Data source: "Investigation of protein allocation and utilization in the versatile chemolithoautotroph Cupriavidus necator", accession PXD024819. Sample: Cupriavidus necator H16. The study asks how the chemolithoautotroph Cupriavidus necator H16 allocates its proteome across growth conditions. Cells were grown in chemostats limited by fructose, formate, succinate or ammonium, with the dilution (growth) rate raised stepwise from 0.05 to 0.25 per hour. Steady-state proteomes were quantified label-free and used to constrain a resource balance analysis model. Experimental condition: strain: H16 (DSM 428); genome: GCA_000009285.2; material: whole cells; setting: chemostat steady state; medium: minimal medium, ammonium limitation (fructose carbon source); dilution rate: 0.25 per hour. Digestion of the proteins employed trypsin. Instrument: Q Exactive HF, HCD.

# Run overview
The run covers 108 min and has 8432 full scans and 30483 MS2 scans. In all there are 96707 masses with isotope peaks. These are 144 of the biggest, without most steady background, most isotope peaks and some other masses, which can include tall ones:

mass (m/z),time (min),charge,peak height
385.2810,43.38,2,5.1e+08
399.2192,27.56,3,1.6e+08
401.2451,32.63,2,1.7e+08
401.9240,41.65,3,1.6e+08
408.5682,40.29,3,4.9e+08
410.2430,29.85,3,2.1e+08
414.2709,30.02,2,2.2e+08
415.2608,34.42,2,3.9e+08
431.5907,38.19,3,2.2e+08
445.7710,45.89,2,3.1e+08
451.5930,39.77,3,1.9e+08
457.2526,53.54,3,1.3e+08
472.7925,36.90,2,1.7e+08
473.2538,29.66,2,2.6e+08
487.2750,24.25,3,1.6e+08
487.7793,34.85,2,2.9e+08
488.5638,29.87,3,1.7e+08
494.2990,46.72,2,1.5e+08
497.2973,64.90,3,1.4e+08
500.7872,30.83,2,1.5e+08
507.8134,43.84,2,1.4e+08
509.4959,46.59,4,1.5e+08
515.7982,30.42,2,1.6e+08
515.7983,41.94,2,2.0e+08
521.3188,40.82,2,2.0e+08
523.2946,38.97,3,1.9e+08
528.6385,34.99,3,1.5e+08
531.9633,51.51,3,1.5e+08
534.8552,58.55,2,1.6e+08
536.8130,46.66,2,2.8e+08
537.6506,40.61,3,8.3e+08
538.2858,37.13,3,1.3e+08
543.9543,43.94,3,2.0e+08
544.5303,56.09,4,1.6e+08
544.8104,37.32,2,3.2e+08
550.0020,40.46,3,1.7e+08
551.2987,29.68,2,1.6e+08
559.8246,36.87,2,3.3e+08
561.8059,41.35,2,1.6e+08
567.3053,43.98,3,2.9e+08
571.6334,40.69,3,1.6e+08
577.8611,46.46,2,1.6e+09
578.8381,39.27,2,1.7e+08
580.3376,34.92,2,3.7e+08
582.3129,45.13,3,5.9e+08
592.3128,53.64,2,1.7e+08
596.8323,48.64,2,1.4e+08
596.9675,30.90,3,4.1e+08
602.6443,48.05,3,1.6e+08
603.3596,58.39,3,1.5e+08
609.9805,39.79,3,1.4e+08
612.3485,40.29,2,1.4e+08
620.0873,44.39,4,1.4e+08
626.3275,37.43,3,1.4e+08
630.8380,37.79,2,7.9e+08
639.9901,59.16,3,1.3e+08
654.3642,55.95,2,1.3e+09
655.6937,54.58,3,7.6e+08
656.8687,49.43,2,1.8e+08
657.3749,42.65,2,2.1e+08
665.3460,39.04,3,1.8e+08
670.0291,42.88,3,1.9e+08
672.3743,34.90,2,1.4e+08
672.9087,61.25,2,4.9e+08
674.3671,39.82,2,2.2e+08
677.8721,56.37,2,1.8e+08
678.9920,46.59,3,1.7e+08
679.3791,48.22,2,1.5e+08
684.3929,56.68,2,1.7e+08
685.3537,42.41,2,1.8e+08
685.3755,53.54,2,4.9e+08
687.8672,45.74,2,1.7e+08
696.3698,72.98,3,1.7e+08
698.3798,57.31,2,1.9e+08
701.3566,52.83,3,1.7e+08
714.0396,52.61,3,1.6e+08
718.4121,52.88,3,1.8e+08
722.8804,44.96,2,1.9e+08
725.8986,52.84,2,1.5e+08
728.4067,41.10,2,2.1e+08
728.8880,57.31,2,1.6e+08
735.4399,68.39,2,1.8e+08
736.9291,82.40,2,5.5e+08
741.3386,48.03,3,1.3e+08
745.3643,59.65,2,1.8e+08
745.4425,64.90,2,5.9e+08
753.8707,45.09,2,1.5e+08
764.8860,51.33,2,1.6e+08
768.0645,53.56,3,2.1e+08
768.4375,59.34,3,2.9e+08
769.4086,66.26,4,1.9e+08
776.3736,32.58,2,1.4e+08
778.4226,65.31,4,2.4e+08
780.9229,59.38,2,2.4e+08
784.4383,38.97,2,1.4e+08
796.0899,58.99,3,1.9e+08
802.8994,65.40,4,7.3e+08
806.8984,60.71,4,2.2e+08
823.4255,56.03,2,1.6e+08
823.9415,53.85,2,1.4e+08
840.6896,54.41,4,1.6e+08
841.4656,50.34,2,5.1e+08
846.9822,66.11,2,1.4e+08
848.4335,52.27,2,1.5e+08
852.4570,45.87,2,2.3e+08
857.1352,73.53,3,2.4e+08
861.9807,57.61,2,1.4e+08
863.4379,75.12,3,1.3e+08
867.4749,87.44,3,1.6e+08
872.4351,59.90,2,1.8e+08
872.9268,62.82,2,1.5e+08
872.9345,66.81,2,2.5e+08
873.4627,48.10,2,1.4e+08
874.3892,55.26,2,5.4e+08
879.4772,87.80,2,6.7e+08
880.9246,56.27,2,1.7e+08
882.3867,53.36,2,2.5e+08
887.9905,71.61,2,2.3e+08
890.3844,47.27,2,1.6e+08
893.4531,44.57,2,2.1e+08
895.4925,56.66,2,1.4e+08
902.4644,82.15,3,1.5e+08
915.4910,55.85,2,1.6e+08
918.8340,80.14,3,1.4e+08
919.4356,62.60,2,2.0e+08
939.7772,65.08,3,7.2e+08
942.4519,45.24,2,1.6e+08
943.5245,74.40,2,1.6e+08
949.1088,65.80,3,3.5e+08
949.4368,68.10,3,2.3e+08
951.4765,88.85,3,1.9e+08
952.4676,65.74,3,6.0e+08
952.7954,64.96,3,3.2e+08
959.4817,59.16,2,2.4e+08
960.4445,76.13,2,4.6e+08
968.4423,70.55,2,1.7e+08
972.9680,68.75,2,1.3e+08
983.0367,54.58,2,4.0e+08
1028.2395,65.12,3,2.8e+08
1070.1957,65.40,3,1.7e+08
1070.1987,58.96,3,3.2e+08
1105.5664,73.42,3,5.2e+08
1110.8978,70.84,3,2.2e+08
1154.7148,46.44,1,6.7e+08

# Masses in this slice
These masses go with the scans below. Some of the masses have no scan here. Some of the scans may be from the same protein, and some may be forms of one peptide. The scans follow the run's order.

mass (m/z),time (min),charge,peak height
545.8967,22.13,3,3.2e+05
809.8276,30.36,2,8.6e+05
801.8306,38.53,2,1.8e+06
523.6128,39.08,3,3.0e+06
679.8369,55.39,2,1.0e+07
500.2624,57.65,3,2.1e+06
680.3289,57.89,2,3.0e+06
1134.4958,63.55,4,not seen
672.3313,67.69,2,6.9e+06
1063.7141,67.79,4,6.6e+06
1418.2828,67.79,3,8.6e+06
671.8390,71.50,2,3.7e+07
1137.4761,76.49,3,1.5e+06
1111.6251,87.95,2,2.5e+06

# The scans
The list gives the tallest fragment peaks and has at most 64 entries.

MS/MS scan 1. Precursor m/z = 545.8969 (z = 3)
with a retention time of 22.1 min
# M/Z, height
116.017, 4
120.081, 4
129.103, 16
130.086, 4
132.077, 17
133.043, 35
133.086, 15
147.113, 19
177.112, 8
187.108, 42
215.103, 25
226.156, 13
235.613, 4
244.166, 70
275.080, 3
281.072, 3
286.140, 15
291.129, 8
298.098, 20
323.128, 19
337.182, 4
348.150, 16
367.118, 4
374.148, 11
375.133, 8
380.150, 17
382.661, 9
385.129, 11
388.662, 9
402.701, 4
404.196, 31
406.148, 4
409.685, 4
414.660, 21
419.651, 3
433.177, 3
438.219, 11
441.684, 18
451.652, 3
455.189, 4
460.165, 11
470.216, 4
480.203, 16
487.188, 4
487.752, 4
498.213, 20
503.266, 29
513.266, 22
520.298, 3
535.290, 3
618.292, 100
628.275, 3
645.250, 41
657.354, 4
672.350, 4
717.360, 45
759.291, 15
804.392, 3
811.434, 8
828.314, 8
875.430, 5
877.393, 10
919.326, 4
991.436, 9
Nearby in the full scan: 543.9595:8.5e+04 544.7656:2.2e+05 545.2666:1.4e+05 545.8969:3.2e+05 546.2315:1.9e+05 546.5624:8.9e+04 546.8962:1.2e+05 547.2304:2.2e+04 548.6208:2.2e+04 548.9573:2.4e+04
Best hit: C(+57.02)HSIM(+15.99)NC(+57.02)VDVC(+57.02)PK (99%)
Peak annotations: 129.103 = y(1)-18, 130.086 = y(1)-17, 133.043 = a(1), 147.113 = y(1), 187.108 = internal-VD-28, 215.103 = internal-VD, 226.156 = y(2)-18, 244.166 = y(2), 275.080 = internal-NC(+57.02), 298.098 = b(2), 323.128 = b(5)^2, 367.118 = b(3)-18, 374.148 = internal-NC(+57.02)V, 375.133 = internal-C(+57.02)VD, 380.150 = b(6)^2, 385.129 = b(3), 404.196 = y(3), 451.652 = b(7)-17^2, 460.165 = b(7)^2, 470.216 = a(4), 480.203 = b(4)-18, 498.213 = b(4), 503.266 = y(4), 618.292 = y(5), 645.250 = b(5), 717.360 = y(6), 759.291 = b(6), 877.393 = y(7), 919.326 = b(7), 991.436 = y(8)

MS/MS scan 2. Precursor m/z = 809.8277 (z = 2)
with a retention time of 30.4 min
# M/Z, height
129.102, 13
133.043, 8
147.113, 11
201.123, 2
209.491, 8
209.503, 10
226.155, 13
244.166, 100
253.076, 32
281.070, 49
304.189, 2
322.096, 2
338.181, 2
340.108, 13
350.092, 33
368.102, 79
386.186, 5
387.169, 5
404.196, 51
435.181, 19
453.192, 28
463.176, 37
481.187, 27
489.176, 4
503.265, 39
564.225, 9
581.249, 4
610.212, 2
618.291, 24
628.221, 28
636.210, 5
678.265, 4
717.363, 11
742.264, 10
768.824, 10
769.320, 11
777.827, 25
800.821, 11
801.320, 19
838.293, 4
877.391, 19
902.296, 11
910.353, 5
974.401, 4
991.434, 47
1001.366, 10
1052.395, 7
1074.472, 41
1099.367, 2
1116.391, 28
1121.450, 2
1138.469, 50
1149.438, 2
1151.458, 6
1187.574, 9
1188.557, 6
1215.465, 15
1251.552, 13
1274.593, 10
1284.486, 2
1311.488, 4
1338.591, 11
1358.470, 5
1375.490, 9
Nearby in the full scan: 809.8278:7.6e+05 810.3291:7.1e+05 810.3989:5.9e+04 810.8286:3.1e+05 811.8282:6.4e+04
Relative to scan 1, this peptide measures about 17.03 Da lighter. Recurring here: scan 1's y(1), y(2), y(3), y(4), y(5), y(6), y(7) and y(8). Shifted by that mass: scan 1's b(2) to 281.070, b(3) to 368.102, b(4) to 481.187, b(5) to 628.221, b(6) to 742.264.
Best hit: C(+39.99)HSIM(+15.99)NC(+57.02)VDVC(+57.02)PK (75%); else something else (25%)
Peak annotations: 129.102 = y(1)-18, 133.043 = immonium C(cam), 147.113 = y(1), 201.123 = internal-SI, 226.155 = y(2)-18, 244.166 = y(2), 253.076 = a(2), 281.070 = b(2), 338.181 = internal-HSI, 340.108 = a(3), 350.092 = b(3)-18, 368.102 = b(3), 386.186 = y(3)-18, 387.169 = y(3)-17, 404.196 = y(3), 453.192 = a(4), 463.176 = b(4)-18, 481.187 = b(4), 489.176 = internal-NC(+57.02)VD, 503.265 = y(4), 564.225 = b(5)-64, 610.212 = b(5)-18, 618.291 = y(5), 628.221 = b(5), 678.265 = b(6)-64, 717.363 = y(6), 742.264 = b(6), 777.827 = parent-64^2, 800.821 = parent-18^2, 801.320 = parent-17^2, 838.293 = b(7)-64, 877.391 = y(7), 902.296 = b(7), 974.401 = y(8)-17, 991.434 = y(8), 1001.366 = b(8), 1052.395 = b(9)-64, 1074.472 = y(9)-64, 1099.367 = b(9)-17, 1116.391 = b(9), 1121.450 = y(9)-17, 1138.469 = y(9), 1151.458 = b(10)-64, 1215.465 = b(10), 1251.552 = y(10), 1274.593 = y(11)-64, 1311.488 = b(11)-64, 1338.591 = y(11), 1358.470 = b(11)-17, 1375.490 = b(11)

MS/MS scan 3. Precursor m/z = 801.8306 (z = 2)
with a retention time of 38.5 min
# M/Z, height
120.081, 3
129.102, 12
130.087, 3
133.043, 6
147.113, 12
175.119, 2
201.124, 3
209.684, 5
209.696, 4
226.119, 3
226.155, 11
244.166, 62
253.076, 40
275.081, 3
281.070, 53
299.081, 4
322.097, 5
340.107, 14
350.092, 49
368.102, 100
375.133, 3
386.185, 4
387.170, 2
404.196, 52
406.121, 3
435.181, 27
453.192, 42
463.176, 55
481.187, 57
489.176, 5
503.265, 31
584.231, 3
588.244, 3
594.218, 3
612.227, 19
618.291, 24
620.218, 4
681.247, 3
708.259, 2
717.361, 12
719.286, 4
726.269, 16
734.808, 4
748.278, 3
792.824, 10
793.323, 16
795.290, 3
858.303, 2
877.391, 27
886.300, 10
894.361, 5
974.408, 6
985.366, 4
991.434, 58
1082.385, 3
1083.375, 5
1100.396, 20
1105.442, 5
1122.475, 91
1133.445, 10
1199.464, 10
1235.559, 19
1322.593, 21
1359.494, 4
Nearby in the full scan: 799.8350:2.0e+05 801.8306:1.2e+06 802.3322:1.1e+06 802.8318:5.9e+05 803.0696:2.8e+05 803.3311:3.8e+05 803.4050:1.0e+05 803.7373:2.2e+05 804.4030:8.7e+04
Against scan 1, the neutral mass is about 33.02 Da lighter. Shared peaks include scan 1's y(1), y(2), y(3), y(4), y(5), y(6), y(7) and y(8). Shifted by that mass: scan 1's b(5) to 612.227, b(6) to 726.269, b(7) to 886.300.
Best hit: C(+39.99)HSIMNC(+57.02)VDVC(+57.02)PK (75%); else something else (25%)
Peak annotations: 129.102 = y(1)-18, 130.087 = y(1)-17, 133.043 = immonium C(cam), 147.113 = y(1), 201.124 = internal-SI, 226.155 = y(2)-18, 244.166 = y(2), 253.076 = a(2), 275.081 = internal-NC(+57.02), 281.070 = b(2), 340.107 = a(3), 350.092 = b(3)-18, 368.102 = b(3), 375.133 = internal-C(+57.02)VD, 386.185 = y(3)-18, 387.170 = y(3)-17, 404.196 = y(3), 406.121 = internal-MNC(+57.02), 453.192 = a(4), 463.176 = b(4)-18, 481.187 = b(4), 489.176 = internal-NC(+57.02)VD, 503.265 = y(4), 584.231 = a(5), 594.218 = b(5)-18, 612.227 = b(5), 618.291 = y(5), 708.259 = b(6)-18, 717.361 = y(6), 726.269 = b(6), 792.824 = parent-18^2, 793.323 = parent-17^2, 858.303 = a(7), 877.391 = y(7), 886.300 = b(7), 974.408 = y(8)-17, 985.366 = b(8), 991.434 = y(8), 1082.385 = b(9)-18, 1083.375 = b(9)-17, 1100.396 = b(9), 1105.442 = y(9)-17, 1122.475 = y(9), 1199.464 = b(10), 1235.559 = y(10), 1322.593 = y(11), 1359.494 = b(11)

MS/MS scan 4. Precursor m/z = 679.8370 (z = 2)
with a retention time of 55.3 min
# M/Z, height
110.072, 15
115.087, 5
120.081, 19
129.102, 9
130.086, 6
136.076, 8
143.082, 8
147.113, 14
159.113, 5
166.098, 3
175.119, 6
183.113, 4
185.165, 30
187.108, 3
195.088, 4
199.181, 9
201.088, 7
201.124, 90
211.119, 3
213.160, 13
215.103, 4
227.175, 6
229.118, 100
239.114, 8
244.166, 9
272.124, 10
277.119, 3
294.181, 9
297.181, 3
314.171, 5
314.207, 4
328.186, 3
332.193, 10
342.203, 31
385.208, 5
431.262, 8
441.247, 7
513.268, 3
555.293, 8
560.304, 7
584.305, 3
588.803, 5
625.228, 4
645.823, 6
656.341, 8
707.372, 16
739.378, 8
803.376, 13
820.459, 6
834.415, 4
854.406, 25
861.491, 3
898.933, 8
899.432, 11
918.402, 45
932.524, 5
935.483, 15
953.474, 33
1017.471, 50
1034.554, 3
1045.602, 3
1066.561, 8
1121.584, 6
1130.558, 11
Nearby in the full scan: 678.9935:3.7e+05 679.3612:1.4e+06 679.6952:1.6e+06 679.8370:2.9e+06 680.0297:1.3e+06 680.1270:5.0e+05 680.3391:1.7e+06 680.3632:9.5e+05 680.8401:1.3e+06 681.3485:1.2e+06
Best hit: DLIVDM(+15.99)TNFFK (99%)
Peak annotations: 120.081 = immonium F, 129.102 = y(1)-18, 130.086 = y(1)-17, 147.113 = y(1), 185.165 = internal-IV-28, 187.108 = internal-VD-28, 199.181 = internal-LI-28, 201.124 = a(2), 213.160 = internal-IV, 215.103 = internal-VD, 227.175 = internal-LI, 229.118 = b(2), 294.181 = y(2), 314.207 = a(3), 328.186 = internal-IVD, 342.203 = b(3), 441.247 = y(3), 555.293 = y(4), 656.341 = y(5), 739.378 = y(6)-64, 803.376 = y(6), 854.406 = y(7)-64, 918.402 = y(7), 953.474 = y(8)-64, 1017.471 = y(8), 1066.561 = y(9)-64, 1130.558 = y(9)

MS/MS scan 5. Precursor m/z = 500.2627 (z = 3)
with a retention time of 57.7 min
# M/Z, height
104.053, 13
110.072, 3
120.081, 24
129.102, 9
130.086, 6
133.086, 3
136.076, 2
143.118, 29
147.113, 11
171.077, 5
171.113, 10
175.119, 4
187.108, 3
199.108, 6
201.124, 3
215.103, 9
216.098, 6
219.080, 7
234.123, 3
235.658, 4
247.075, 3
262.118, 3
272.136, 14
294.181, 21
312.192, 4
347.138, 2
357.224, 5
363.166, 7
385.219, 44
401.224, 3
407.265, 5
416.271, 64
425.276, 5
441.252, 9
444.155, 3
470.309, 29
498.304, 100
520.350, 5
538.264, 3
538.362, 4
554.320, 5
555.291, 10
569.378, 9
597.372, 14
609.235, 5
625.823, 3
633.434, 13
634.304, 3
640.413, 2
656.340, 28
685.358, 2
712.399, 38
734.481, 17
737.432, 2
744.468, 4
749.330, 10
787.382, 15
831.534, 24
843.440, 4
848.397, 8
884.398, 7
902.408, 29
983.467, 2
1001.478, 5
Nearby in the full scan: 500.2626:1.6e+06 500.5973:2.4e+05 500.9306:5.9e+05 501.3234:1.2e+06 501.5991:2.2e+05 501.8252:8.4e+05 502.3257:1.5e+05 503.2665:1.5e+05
Relative to scan 4, this peptide measures about 140.11 Da heavier. Shared peaks include that scan's y(1), y(2), y(3), y(4) and y(5).
Best hit: RDLIVDMTNFFK (99%)
Peak annotations: 104.053 = immonium M, 120.081 = immonium F, 129.102 = y(1)-18, 130.086 = y(1)-17, 147.113 = y(1), 187.108 = internal-VD-28, 215.103 = internal-VD, 216.098 = internal-TN, 219.080 = internal-DM-28, 234.123 = internal-NF-28, 247.075 = internal-DM, 262.118 = internal-NF, 272.136 = b(2), 294.181 = y(2), 347.138 = internal-MTN, 357.224 = a(3), 363.166 = internal-TNF, 385.219 = b(3), 441.252 = y(3), 470.309 = a(4), 498.304 = b(4), 538.264 = y(4)-17, 555.291 = y(4), 569.378 = a(5), 597.372 = b(5), 656.340 = y(5), 712.399 = b(6), 787.382 = y(6), 843.440 = b(7), 884.398 = y(7)-18, 902.408 = y(7), 983.467 = y(8)-18, 1001.478 = y(8)

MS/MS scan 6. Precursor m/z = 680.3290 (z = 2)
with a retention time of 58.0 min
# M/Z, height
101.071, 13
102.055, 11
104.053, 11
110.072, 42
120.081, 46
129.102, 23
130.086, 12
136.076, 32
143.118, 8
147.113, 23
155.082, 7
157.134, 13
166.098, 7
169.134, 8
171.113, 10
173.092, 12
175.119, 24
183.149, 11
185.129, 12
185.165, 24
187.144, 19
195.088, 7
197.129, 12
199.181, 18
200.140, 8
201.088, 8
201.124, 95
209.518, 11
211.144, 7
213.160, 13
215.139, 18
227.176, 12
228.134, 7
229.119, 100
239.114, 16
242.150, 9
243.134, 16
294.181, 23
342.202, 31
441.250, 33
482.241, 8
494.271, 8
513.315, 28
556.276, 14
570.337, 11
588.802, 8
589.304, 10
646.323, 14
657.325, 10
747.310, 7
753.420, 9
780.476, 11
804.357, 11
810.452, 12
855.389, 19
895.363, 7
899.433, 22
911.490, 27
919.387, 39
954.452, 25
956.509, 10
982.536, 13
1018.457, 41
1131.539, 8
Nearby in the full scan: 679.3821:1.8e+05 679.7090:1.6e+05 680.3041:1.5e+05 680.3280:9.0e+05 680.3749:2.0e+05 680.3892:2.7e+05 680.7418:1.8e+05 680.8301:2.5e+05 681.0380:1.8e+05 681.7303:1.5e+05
Relative to scan 4, the neutral mass is about 0.98 Da heavier. The peaks in common include that scan's b(2), b(3), y(1), y(2) and y(3). Shifted by that mass: that scan's y(4) to 556.276, y(5) to 657.325, y(6) to 804.357, y(7) to 919.387, y(8) to 1018.457.
Best hit: DLIVDM(+15.99)TN(+0.98)FFK (99%)
Peak annotations: 104.053 = immonium M, 120.081 = immonium F, 129.102 = y(1)-18, 130.086 = y(1)-17, 147.113 = y(1), 185.165 = internal-IV-28, 199.181 = internal-LI-28, 201.124 = a(2), 213.160 = internal-IV, 227.176 = internal-LI, 229.119 = b(2), 294.181 = y(2), 342.202 = b(3), 441.250 = y(3), 556.276 = y(4), 657.325 = y(5), 804.357 = y(6), 855.389 = y(7)-64, 919.387 = y(7), 954.452 = y(8)-64, 1018.457 = y(8), 1131.539 = y(9)

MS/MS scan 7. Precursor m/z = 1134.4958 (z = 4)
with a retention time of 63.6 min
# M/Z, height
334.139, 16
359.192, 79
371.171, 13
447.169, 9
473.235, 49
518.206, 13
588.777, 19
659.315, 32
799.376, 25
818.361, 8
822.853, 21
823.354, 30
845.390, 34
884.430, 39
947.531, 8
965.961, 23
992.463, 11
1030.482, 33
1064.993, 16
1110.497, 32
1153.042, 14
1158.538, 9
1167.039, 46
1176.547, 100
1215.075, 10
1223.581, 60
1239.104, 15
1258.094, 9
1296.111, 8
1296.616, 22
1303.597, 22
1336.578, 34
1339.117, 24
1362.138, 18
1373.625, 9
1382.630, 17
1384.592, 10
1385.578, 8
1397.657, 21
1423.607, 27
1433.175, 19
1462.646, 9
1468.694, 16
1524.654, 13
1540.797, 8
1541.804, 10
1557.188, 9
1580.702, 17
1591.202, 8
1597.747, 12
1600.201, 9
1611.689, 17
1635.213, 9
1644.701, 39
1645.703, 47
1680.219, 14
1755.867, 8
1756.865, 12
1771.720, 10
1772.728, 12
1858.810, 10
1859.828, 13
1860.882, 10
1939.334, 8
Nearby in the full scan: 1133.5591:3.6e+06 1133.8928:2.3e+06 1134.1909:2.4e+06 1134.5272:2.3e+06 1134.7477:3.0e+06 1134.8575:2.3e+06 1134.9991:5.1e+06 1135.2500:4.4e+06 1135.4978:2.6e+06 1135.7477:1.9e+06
Best hit: ERLQSPEERDELDGLYEC(+57.02)ILC(+57.02)ASC(+57.02)STSC(+57.02)PSFWWNPDK (99%)
Peak annotations: 359.192 = y(3), 473.235 = y(4), 588.777 = y(9)^2, 659.315 = y(5), 799.376 = b(13)^2, 818.361 = internal-PSFWWN, 845.390 = y(6), 884.430 = b(15)^2, 965.961 = b(16)^2, 992.463 = y(7), 1030.482 = b(17)^2, 1110.497 = b(18)^2, 1158.538 = y(9)-18, 1167.039 = b(19)^2, 1176.547 = y(9), 1215.075 = b(20)-17^2, 1223.581 = b(20)^2, 1303.597 = b(21)^2, 1336.578 = y(10), 1339.117 = b(22)^2, 1373.625 = b(23)-18^2, 1382.630 = b(23)^2, 1423.607 = y(11), 1462.646 = b(24)^2, 1524.654 = y(12), 1591.202 = b(27)-18^2, 1597.747 = b(13), 1600.201 = b(27)^2, 1611.689 = y(13), 1680.219 = b(28)^2, 1771.720 = y(14), 1772.728 = y(14) M+1

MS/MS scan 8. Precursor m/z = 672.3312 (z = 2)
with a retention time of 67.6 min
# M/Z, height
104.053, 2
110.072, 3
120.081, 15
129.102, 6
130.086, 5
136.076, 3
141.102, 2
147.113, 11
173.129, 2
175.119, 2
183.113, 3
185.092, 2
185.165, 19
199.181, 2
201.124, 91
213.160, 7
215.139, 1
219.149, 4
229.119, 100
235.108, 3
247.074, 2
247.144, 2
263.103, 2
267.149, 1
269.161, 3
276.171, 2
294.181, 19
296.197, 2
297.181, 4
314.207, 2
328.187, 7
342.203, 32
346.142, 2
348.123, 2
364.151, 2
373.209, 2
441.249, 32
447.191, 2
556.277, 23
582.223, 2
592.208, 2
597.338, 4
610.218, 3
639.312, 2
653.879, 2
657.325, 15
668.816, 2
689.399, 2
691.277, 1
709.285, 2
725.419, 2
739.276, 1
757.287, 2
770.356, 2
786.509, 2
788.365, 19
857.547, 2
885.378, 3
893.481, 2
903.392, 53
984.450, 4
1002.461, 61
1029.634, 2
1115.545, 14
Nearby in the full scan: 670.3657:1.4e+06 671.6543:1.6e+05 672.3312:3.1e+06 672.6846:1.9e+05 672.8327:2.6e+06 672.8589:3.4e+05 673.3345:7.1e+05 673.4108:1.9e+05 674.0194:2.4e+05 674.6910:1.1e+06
Relative to scan 6, this peptide measures about 16.00 Da lighter. The peaks in common include that scan's b(2), b(3), y(1), y(2), y(3), y(4) and y(5). Moved by the same mass: scan 6's y(6) to 788.365, y(7) to 903.392, y(8) to 1002.461, y(9) to 1115.545.
Best hit: DLIVDMTN(+0.98)FFK (99%)
Peak annotations: 104.053 = immonium M, 120.081 = immonium F, 129.102 = y(1)-18, 130.086 = y(1)-17, 147.113 = y(1), 185.165 = internal-IV-28, 201.124 = a(2), 213.160 = internal-IV, 229.119 = b(2), 235.108 = internal-N(+0.98)F-28, 247.074 = internal-DM, 263.103 = internal-N(+0.98)F, 276.171 = y(2)-18, 294.181 = y(2), 314.207 = a(3), 328.187 = internal-IVD, 342.203 = b(3), 346.142 = internal-VDM, 348.123 = internal-DMT, 364.151 = internal-TN(+0.98)F, 441.249 = y(3), 447.191 = internal-VDMT, 556.277 = y(4), 639.312 = y(5)-18, 657.325 = y(5), 770.356 = y(6)-18, 788.365 = y(6), 885.378 = y(7)-18, 903.392 = y(7), 984.450 = y(8)-18, 1002.461 = y(8), 1115.545 = y(9)

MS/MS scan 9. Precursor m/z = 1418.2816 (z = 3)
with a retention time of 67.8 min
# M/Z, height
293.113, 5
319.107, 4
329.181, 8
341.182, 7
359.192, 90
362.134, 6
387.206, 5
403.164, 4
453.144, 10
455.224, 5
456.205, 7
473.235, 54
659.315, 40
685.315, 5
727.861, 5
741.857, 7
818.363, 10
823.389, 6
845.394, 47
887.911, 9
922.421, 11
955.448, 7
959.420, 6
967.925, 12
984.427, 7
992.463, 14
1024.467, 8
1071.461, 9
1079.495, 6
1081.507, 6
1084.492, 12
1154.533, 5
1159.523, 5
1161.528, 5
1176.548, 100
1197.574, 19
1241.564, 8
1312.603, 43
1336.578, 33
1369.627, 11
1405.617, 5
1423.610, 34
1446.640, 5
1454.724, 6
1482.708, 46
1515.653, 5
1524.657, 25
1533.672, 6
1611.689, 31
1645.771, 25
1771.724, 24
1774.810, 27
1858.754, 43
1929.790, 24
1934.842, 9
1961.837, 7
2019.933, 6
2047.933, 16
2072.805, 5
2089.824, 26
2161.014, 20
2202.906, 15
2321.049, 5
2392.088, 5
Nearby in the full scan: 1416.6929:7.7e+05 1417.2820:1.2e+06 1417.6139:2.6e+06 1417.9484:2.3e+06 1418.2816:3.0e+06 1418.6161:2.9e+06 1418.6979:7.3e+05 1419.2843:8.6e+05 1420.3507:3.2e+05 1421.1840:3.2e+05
Best hit: LQSPEERDELDGLYEC(+57.02)ILC(+57.02)ASC(+57.02)STSC(+57.02)PSFWWNPDK via the M+3 peak (99%)
Peak annotations: 293.113 = internal-YE, 319.107 = internal-C(+57.02)AS, 329.181 = b(3), 341.182 = y(3)-18, 359.192 = y(3), 387.206 = internal-C(+57.02)IL, 403.164 = internal-EC(+57.02)I, 453.144 = internal-YEC(+57.02), 455.224 = y(4)-18, 456.205 = y(4)-17, 473.235 = y(4), 659.315 = y(5), 685.315 = b(12)^2, 741.857 = b(13)^2, 818.363 = internal-PSFWWN, 823.389 = b(14)^2, 845.394 = y(6), 887.911 = b(15)^2, 955.448 = b(8), 959.420 = b(16)-17^2, 967.925 = b(16)^2, 992.463 = y(7), 1024.467 = b(17)^2, 1079.495 = y(8), 1084.492 = b(9), 1159.523 = y(9)-17, 1176.548 = y(9), 1197.574 = b(10), 1312.603 = b(11), 1336.578 = y(10), 1369.627 = b(12), 1423.610 = y(11), 1482.708 = b(13), 1524.657 = y(12), 1611.689 = y(13), 1645.771 = b(14), 1771.724 = y(14), 1774.810 = b(15), 1858.754 = y(15), 1929.790 = y(16), 1934.842 = b(16), 2019.933 = a(17), 2047.933 = b(17), 2072.805 = y(17)-17, 2089.824 = y(17), 2161.014 = b(18), 2202.906 = y(18), 2321.049 = b(19), 2392.088 = b(20)

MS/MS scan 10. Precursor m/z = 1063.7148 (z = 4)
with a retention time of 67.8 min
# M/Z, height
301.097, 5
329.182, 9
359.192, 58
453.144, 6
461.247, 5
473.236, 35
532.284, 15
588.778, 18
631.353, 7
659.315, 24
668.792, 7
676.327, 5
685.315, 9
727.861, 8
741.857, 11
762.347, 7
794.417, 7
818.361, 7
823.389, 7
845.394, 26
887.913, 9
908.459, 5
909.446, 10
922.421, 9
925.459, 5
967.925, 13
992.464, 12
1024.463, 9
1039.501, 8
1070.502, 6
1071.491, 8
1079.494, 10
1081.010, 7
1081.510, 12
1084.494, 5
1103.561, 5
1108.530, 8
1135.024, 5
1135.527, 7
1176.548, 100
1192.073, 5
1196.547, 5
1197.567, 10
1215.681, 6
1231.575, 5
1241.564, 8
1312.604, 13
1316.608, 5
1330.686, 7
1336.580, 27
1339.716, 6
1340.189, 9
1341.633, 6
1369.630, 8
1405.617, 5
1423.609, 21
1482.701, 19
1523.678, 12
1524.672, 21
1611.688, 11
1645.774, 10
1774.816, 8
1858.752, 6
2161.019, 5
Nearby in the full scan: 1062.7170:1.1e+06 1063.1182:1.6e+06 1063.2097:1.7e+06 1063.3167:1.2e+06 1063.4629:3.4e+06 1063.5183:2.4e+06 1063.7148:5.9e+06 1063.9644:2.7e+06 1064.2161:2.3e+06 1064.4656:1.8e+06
Best hit: LQSPEERDELDGLYEC(+57.02)ILC(+57.02)ASC(+57.02)STSC(+57.02)PSFWWNPDK via the M+2 peak (99%)
Peak annotations: 329.182 = b(3), 359.192 = y(3), 453.144 = internal-YEC(+57.02), 473.236 = y(4), 588.778 = y(9)^2, 659.315 = y(5), 668.792 = y(10)^2, 685.315 = b(12)^2, 741.857 = b(13)^2, 818.361 = internal-PSFWWN, 823.389 = b(14)^2, 845.394 = y(6), 887.913 = b(15)^2, 967.925 = b(16)^2, 992.464 = y(7), 1024.463 = b(17)^2, 1079.494 = y(8), 1081.010 = b(18)^2, 1081.510 = b(18)^2 M+1, 1084.494 = b(9), 1176.548 = y(9), 1196.547 = b(20)^2, 1197.567 = b(10), 1312.604 = b(11), 1336.580 = y(10), 1341.633 = a(12), 1369.630 = b(12), 1423.609 = y(11), 1482.701 = b(13), 1611.688 = y(13), 1645.774 = b(14), 1774.816 = b(15), 1858.752 = y(15), 2161.019 = b(18)

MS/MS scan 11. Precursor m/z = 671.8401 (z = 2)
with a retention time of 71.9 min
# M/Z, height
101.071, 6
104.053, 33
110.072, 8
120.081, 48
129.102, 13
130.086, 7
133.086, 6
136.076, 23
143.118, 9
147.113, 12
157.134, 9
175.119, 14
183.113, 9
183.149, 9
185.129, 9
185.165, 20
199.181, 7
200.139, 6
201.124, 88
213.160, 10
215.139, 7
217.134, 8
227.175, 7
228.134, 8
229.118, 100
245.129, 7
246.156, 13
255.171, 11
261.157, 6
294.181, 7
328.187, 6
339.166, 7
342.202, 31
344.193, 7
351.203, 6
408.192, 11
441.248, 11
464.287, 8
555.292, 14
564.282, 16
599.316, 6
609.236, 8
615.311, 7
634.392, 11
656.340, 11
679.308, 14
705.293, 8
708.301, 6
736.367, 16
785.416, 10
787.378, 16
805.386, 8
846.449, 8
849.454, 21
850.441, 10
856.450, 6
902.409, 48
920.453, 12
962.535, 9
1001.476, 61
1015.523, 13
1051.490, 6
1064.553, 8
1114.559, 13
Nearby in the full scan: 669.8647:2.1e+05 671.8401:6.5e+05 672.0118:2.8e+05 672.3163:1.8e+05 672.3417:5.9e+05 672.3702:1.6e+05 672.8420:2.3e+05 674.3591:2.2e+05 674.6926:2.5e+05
Relative to scan 8, this peptide measures about 0.98 Da lighter. The peaks in common include that scan's b(2), b(3), y(1), y(2) and y(3). Moved by the same mass: scan 8's y(4) to 555.292, y(5) to 656.340, y(6) to 787.378, y(7) to 902.409, y(8) to 1001.476.
Best hit: DLIVDMTNFFK (99%)
Peak annotations: 104.053 = immonium M, 120.081 = immonium F, 129.102 = y(1)-18, 130.086 = y(1)-17, 147.113 = y(1), 185.165 = internal-IV-28, 199.181 = internal-LI-28, 201.124 = a(2), 213.160 = internal-IV, 227.175 = internal-LI, 229.118 = b(2), 294.181 = y(2), 328.187 = internal-IVD, 342.202 = b(3), 441.248 = y(3), 555.292 = y(4), 656.340 = y(5), 787.378 = y(6), 902.409 = y(7), 1001.476 = y(8), 1114.559 = y(9)

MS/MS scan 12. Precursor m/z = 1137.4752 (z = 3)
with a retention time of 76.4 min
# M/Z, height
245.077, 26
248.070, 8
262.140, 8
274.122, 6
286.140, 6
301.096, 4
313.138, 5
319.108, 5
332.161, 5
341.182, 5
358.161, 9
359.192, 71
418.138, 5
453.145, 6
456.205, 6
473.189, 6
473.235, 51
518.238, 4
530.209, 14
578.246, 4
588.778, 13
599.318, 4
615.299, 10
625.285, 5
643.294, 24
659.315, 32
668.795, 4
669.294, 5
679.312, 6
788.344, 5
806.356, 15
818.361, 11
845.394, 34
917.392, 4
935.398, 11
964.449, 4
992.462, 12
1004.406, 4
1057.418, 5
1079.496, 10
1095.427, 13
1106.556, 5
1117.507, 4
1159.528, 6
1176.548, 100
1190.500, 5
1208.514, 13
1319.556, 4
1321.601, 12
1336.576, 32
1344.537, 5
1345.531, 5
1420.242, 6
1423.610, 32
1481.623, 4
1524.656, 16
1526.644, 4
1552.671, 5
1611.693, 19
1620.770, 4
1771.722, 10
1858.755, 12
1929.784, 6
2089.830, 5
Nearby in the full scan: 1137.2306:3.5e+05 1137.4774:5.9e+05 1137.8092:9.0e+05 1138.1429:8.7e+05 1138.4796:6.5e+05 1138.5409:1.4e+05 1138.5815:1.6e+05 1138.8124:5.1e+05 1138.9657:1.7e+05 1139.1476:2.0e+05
Against scan 7, this peptide measures about 1124.55 Da lighter. The peaks in common include that scan's y(7), y(9), y(9)^2, y(10), y(11), y(12), y(13) and y(14). Shifted by that mass: scan 7's b(13) to 473.189 (b(4) here).
Best hit: DELDGLYEC(+57.02)ILC(+57.02)ASC(+57.02)STSC(+57.02)PSFWWNPDK (99%)
Peak annotations: 245.077 = b(2), 248.070 = internal-SC(+57.02), 262.140 = y(2), 274.122 = internal-C(+57.02)I, 286.140 = internal-LDG, 301.096 = internal-C(+57.02)AS-18, 319.108 = internal-C(+57.02)AS, 332.161 = internal-PSF, 341.182 = y(3)-18, 358.161 = b(3), 359.192 = y(3), 453.145 = internal-YEC(+57.02), 456.205 = y(4)-17, 473.189 = b(4), 473.235 = y(4), 518.238 = internal-PSFW, 530.209 = b(5), 588.778 = y(9)^2, 615.299 = a(6), 625.285 = b(6)-18, 643.294 = b(6), 659.315 = y(5), 668.795 = y(10)^2, 669.294 = y(10)^2 M+1, 788.344 = b(7)-18, 806.356 = b(7), 818.361 = internal-PSFWWN, 845.394 = y(6), 917.392 = b(8)-18, 935.398 = b(8), 992.462 = y(7), 1079.496 = y(8), 1095.427 = b(9), 1159.528 = y(9)-17, 1176.548 = y(9), 1190.500 = b(10)-18, 1208.514 = b(10), 1319.556 = y(10)-17, 1321.601 = b(11), 1336.576 = y(10), 1423.610 = y(11), 1481.623 = b(12), 1524.656 = y(12), 1552.671 = b(13), 1611.693 = y(13), 1771.722 = y(14), 1858.755 = y(15), 1929.784 = y(16), 2089.830 = y(17)

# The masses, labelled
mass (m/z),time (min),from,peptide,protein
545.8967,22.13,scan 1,C(+57.02)HSIM(+15.99)NC(+57.02)VDVC(+57.02)PK,sdhB
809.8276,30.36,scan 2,C(+39.99)HSIM(+15.99)NC(+57.02)VDVC(+57.02)PK (uncertain),"sdhB, if the peptide is right"
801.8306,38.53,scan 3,C(+39.99)HSIMNC(+57.02)VDVC(+57.02)PK (uncertain),"sdhB, if the peptide is right"
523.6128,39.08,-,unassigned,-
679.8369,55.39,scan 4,DLIVDM(+15.99)TNFFK,sdhB
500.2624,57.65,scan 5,RDLIVDMTNFFK,sdhB
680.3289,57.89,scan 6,DLIVDM(+15.99)TN(+0.98)FFK,sdhB
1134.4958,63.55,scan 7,ERLQSPEERDELDGLYEC(+57.02)ILC(+57.02)ASC(+57.02)STSC(+57.02)PSFWWNPDK,sdhB
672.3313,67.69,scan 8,DLIVDMTN(+0.98)FFK,sdhB
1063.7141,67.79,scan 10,LQSPEERDELDGLYEC(+57.02)ILC(+57.02)ASC(+57.02)STSC(+57.02)PSFWWNPDK via the M+2 peak,sdhB
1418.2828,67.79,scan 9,LQSPEERDELDGLYEC(+57.02)ILC(+57.02)ASC(+57.02)STSC(+57.02)PSFWWNPDK via the M+3 peak,sdhB
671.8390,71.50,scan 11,DLIVDMTNFFK,sdhB
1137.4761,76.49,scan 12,DELDGLYEC(+57.02)ILC(+57.02)ASC(+57.02)STSC(+57.02)PSFWWNPDK,sdhB
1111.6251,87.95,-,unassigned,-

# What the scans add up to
- Scans 1, 4, 5, 6, 7, 8, 9, 10, 11 and 12: 6 peptides of Succinate dehydrogenase iron-sulfur subunit (sdhB, Q0K8G0). These scans cover residues 97-108, 127-163 and 201-213 of its 233 residues. Scans 2 and 3 may belong here too.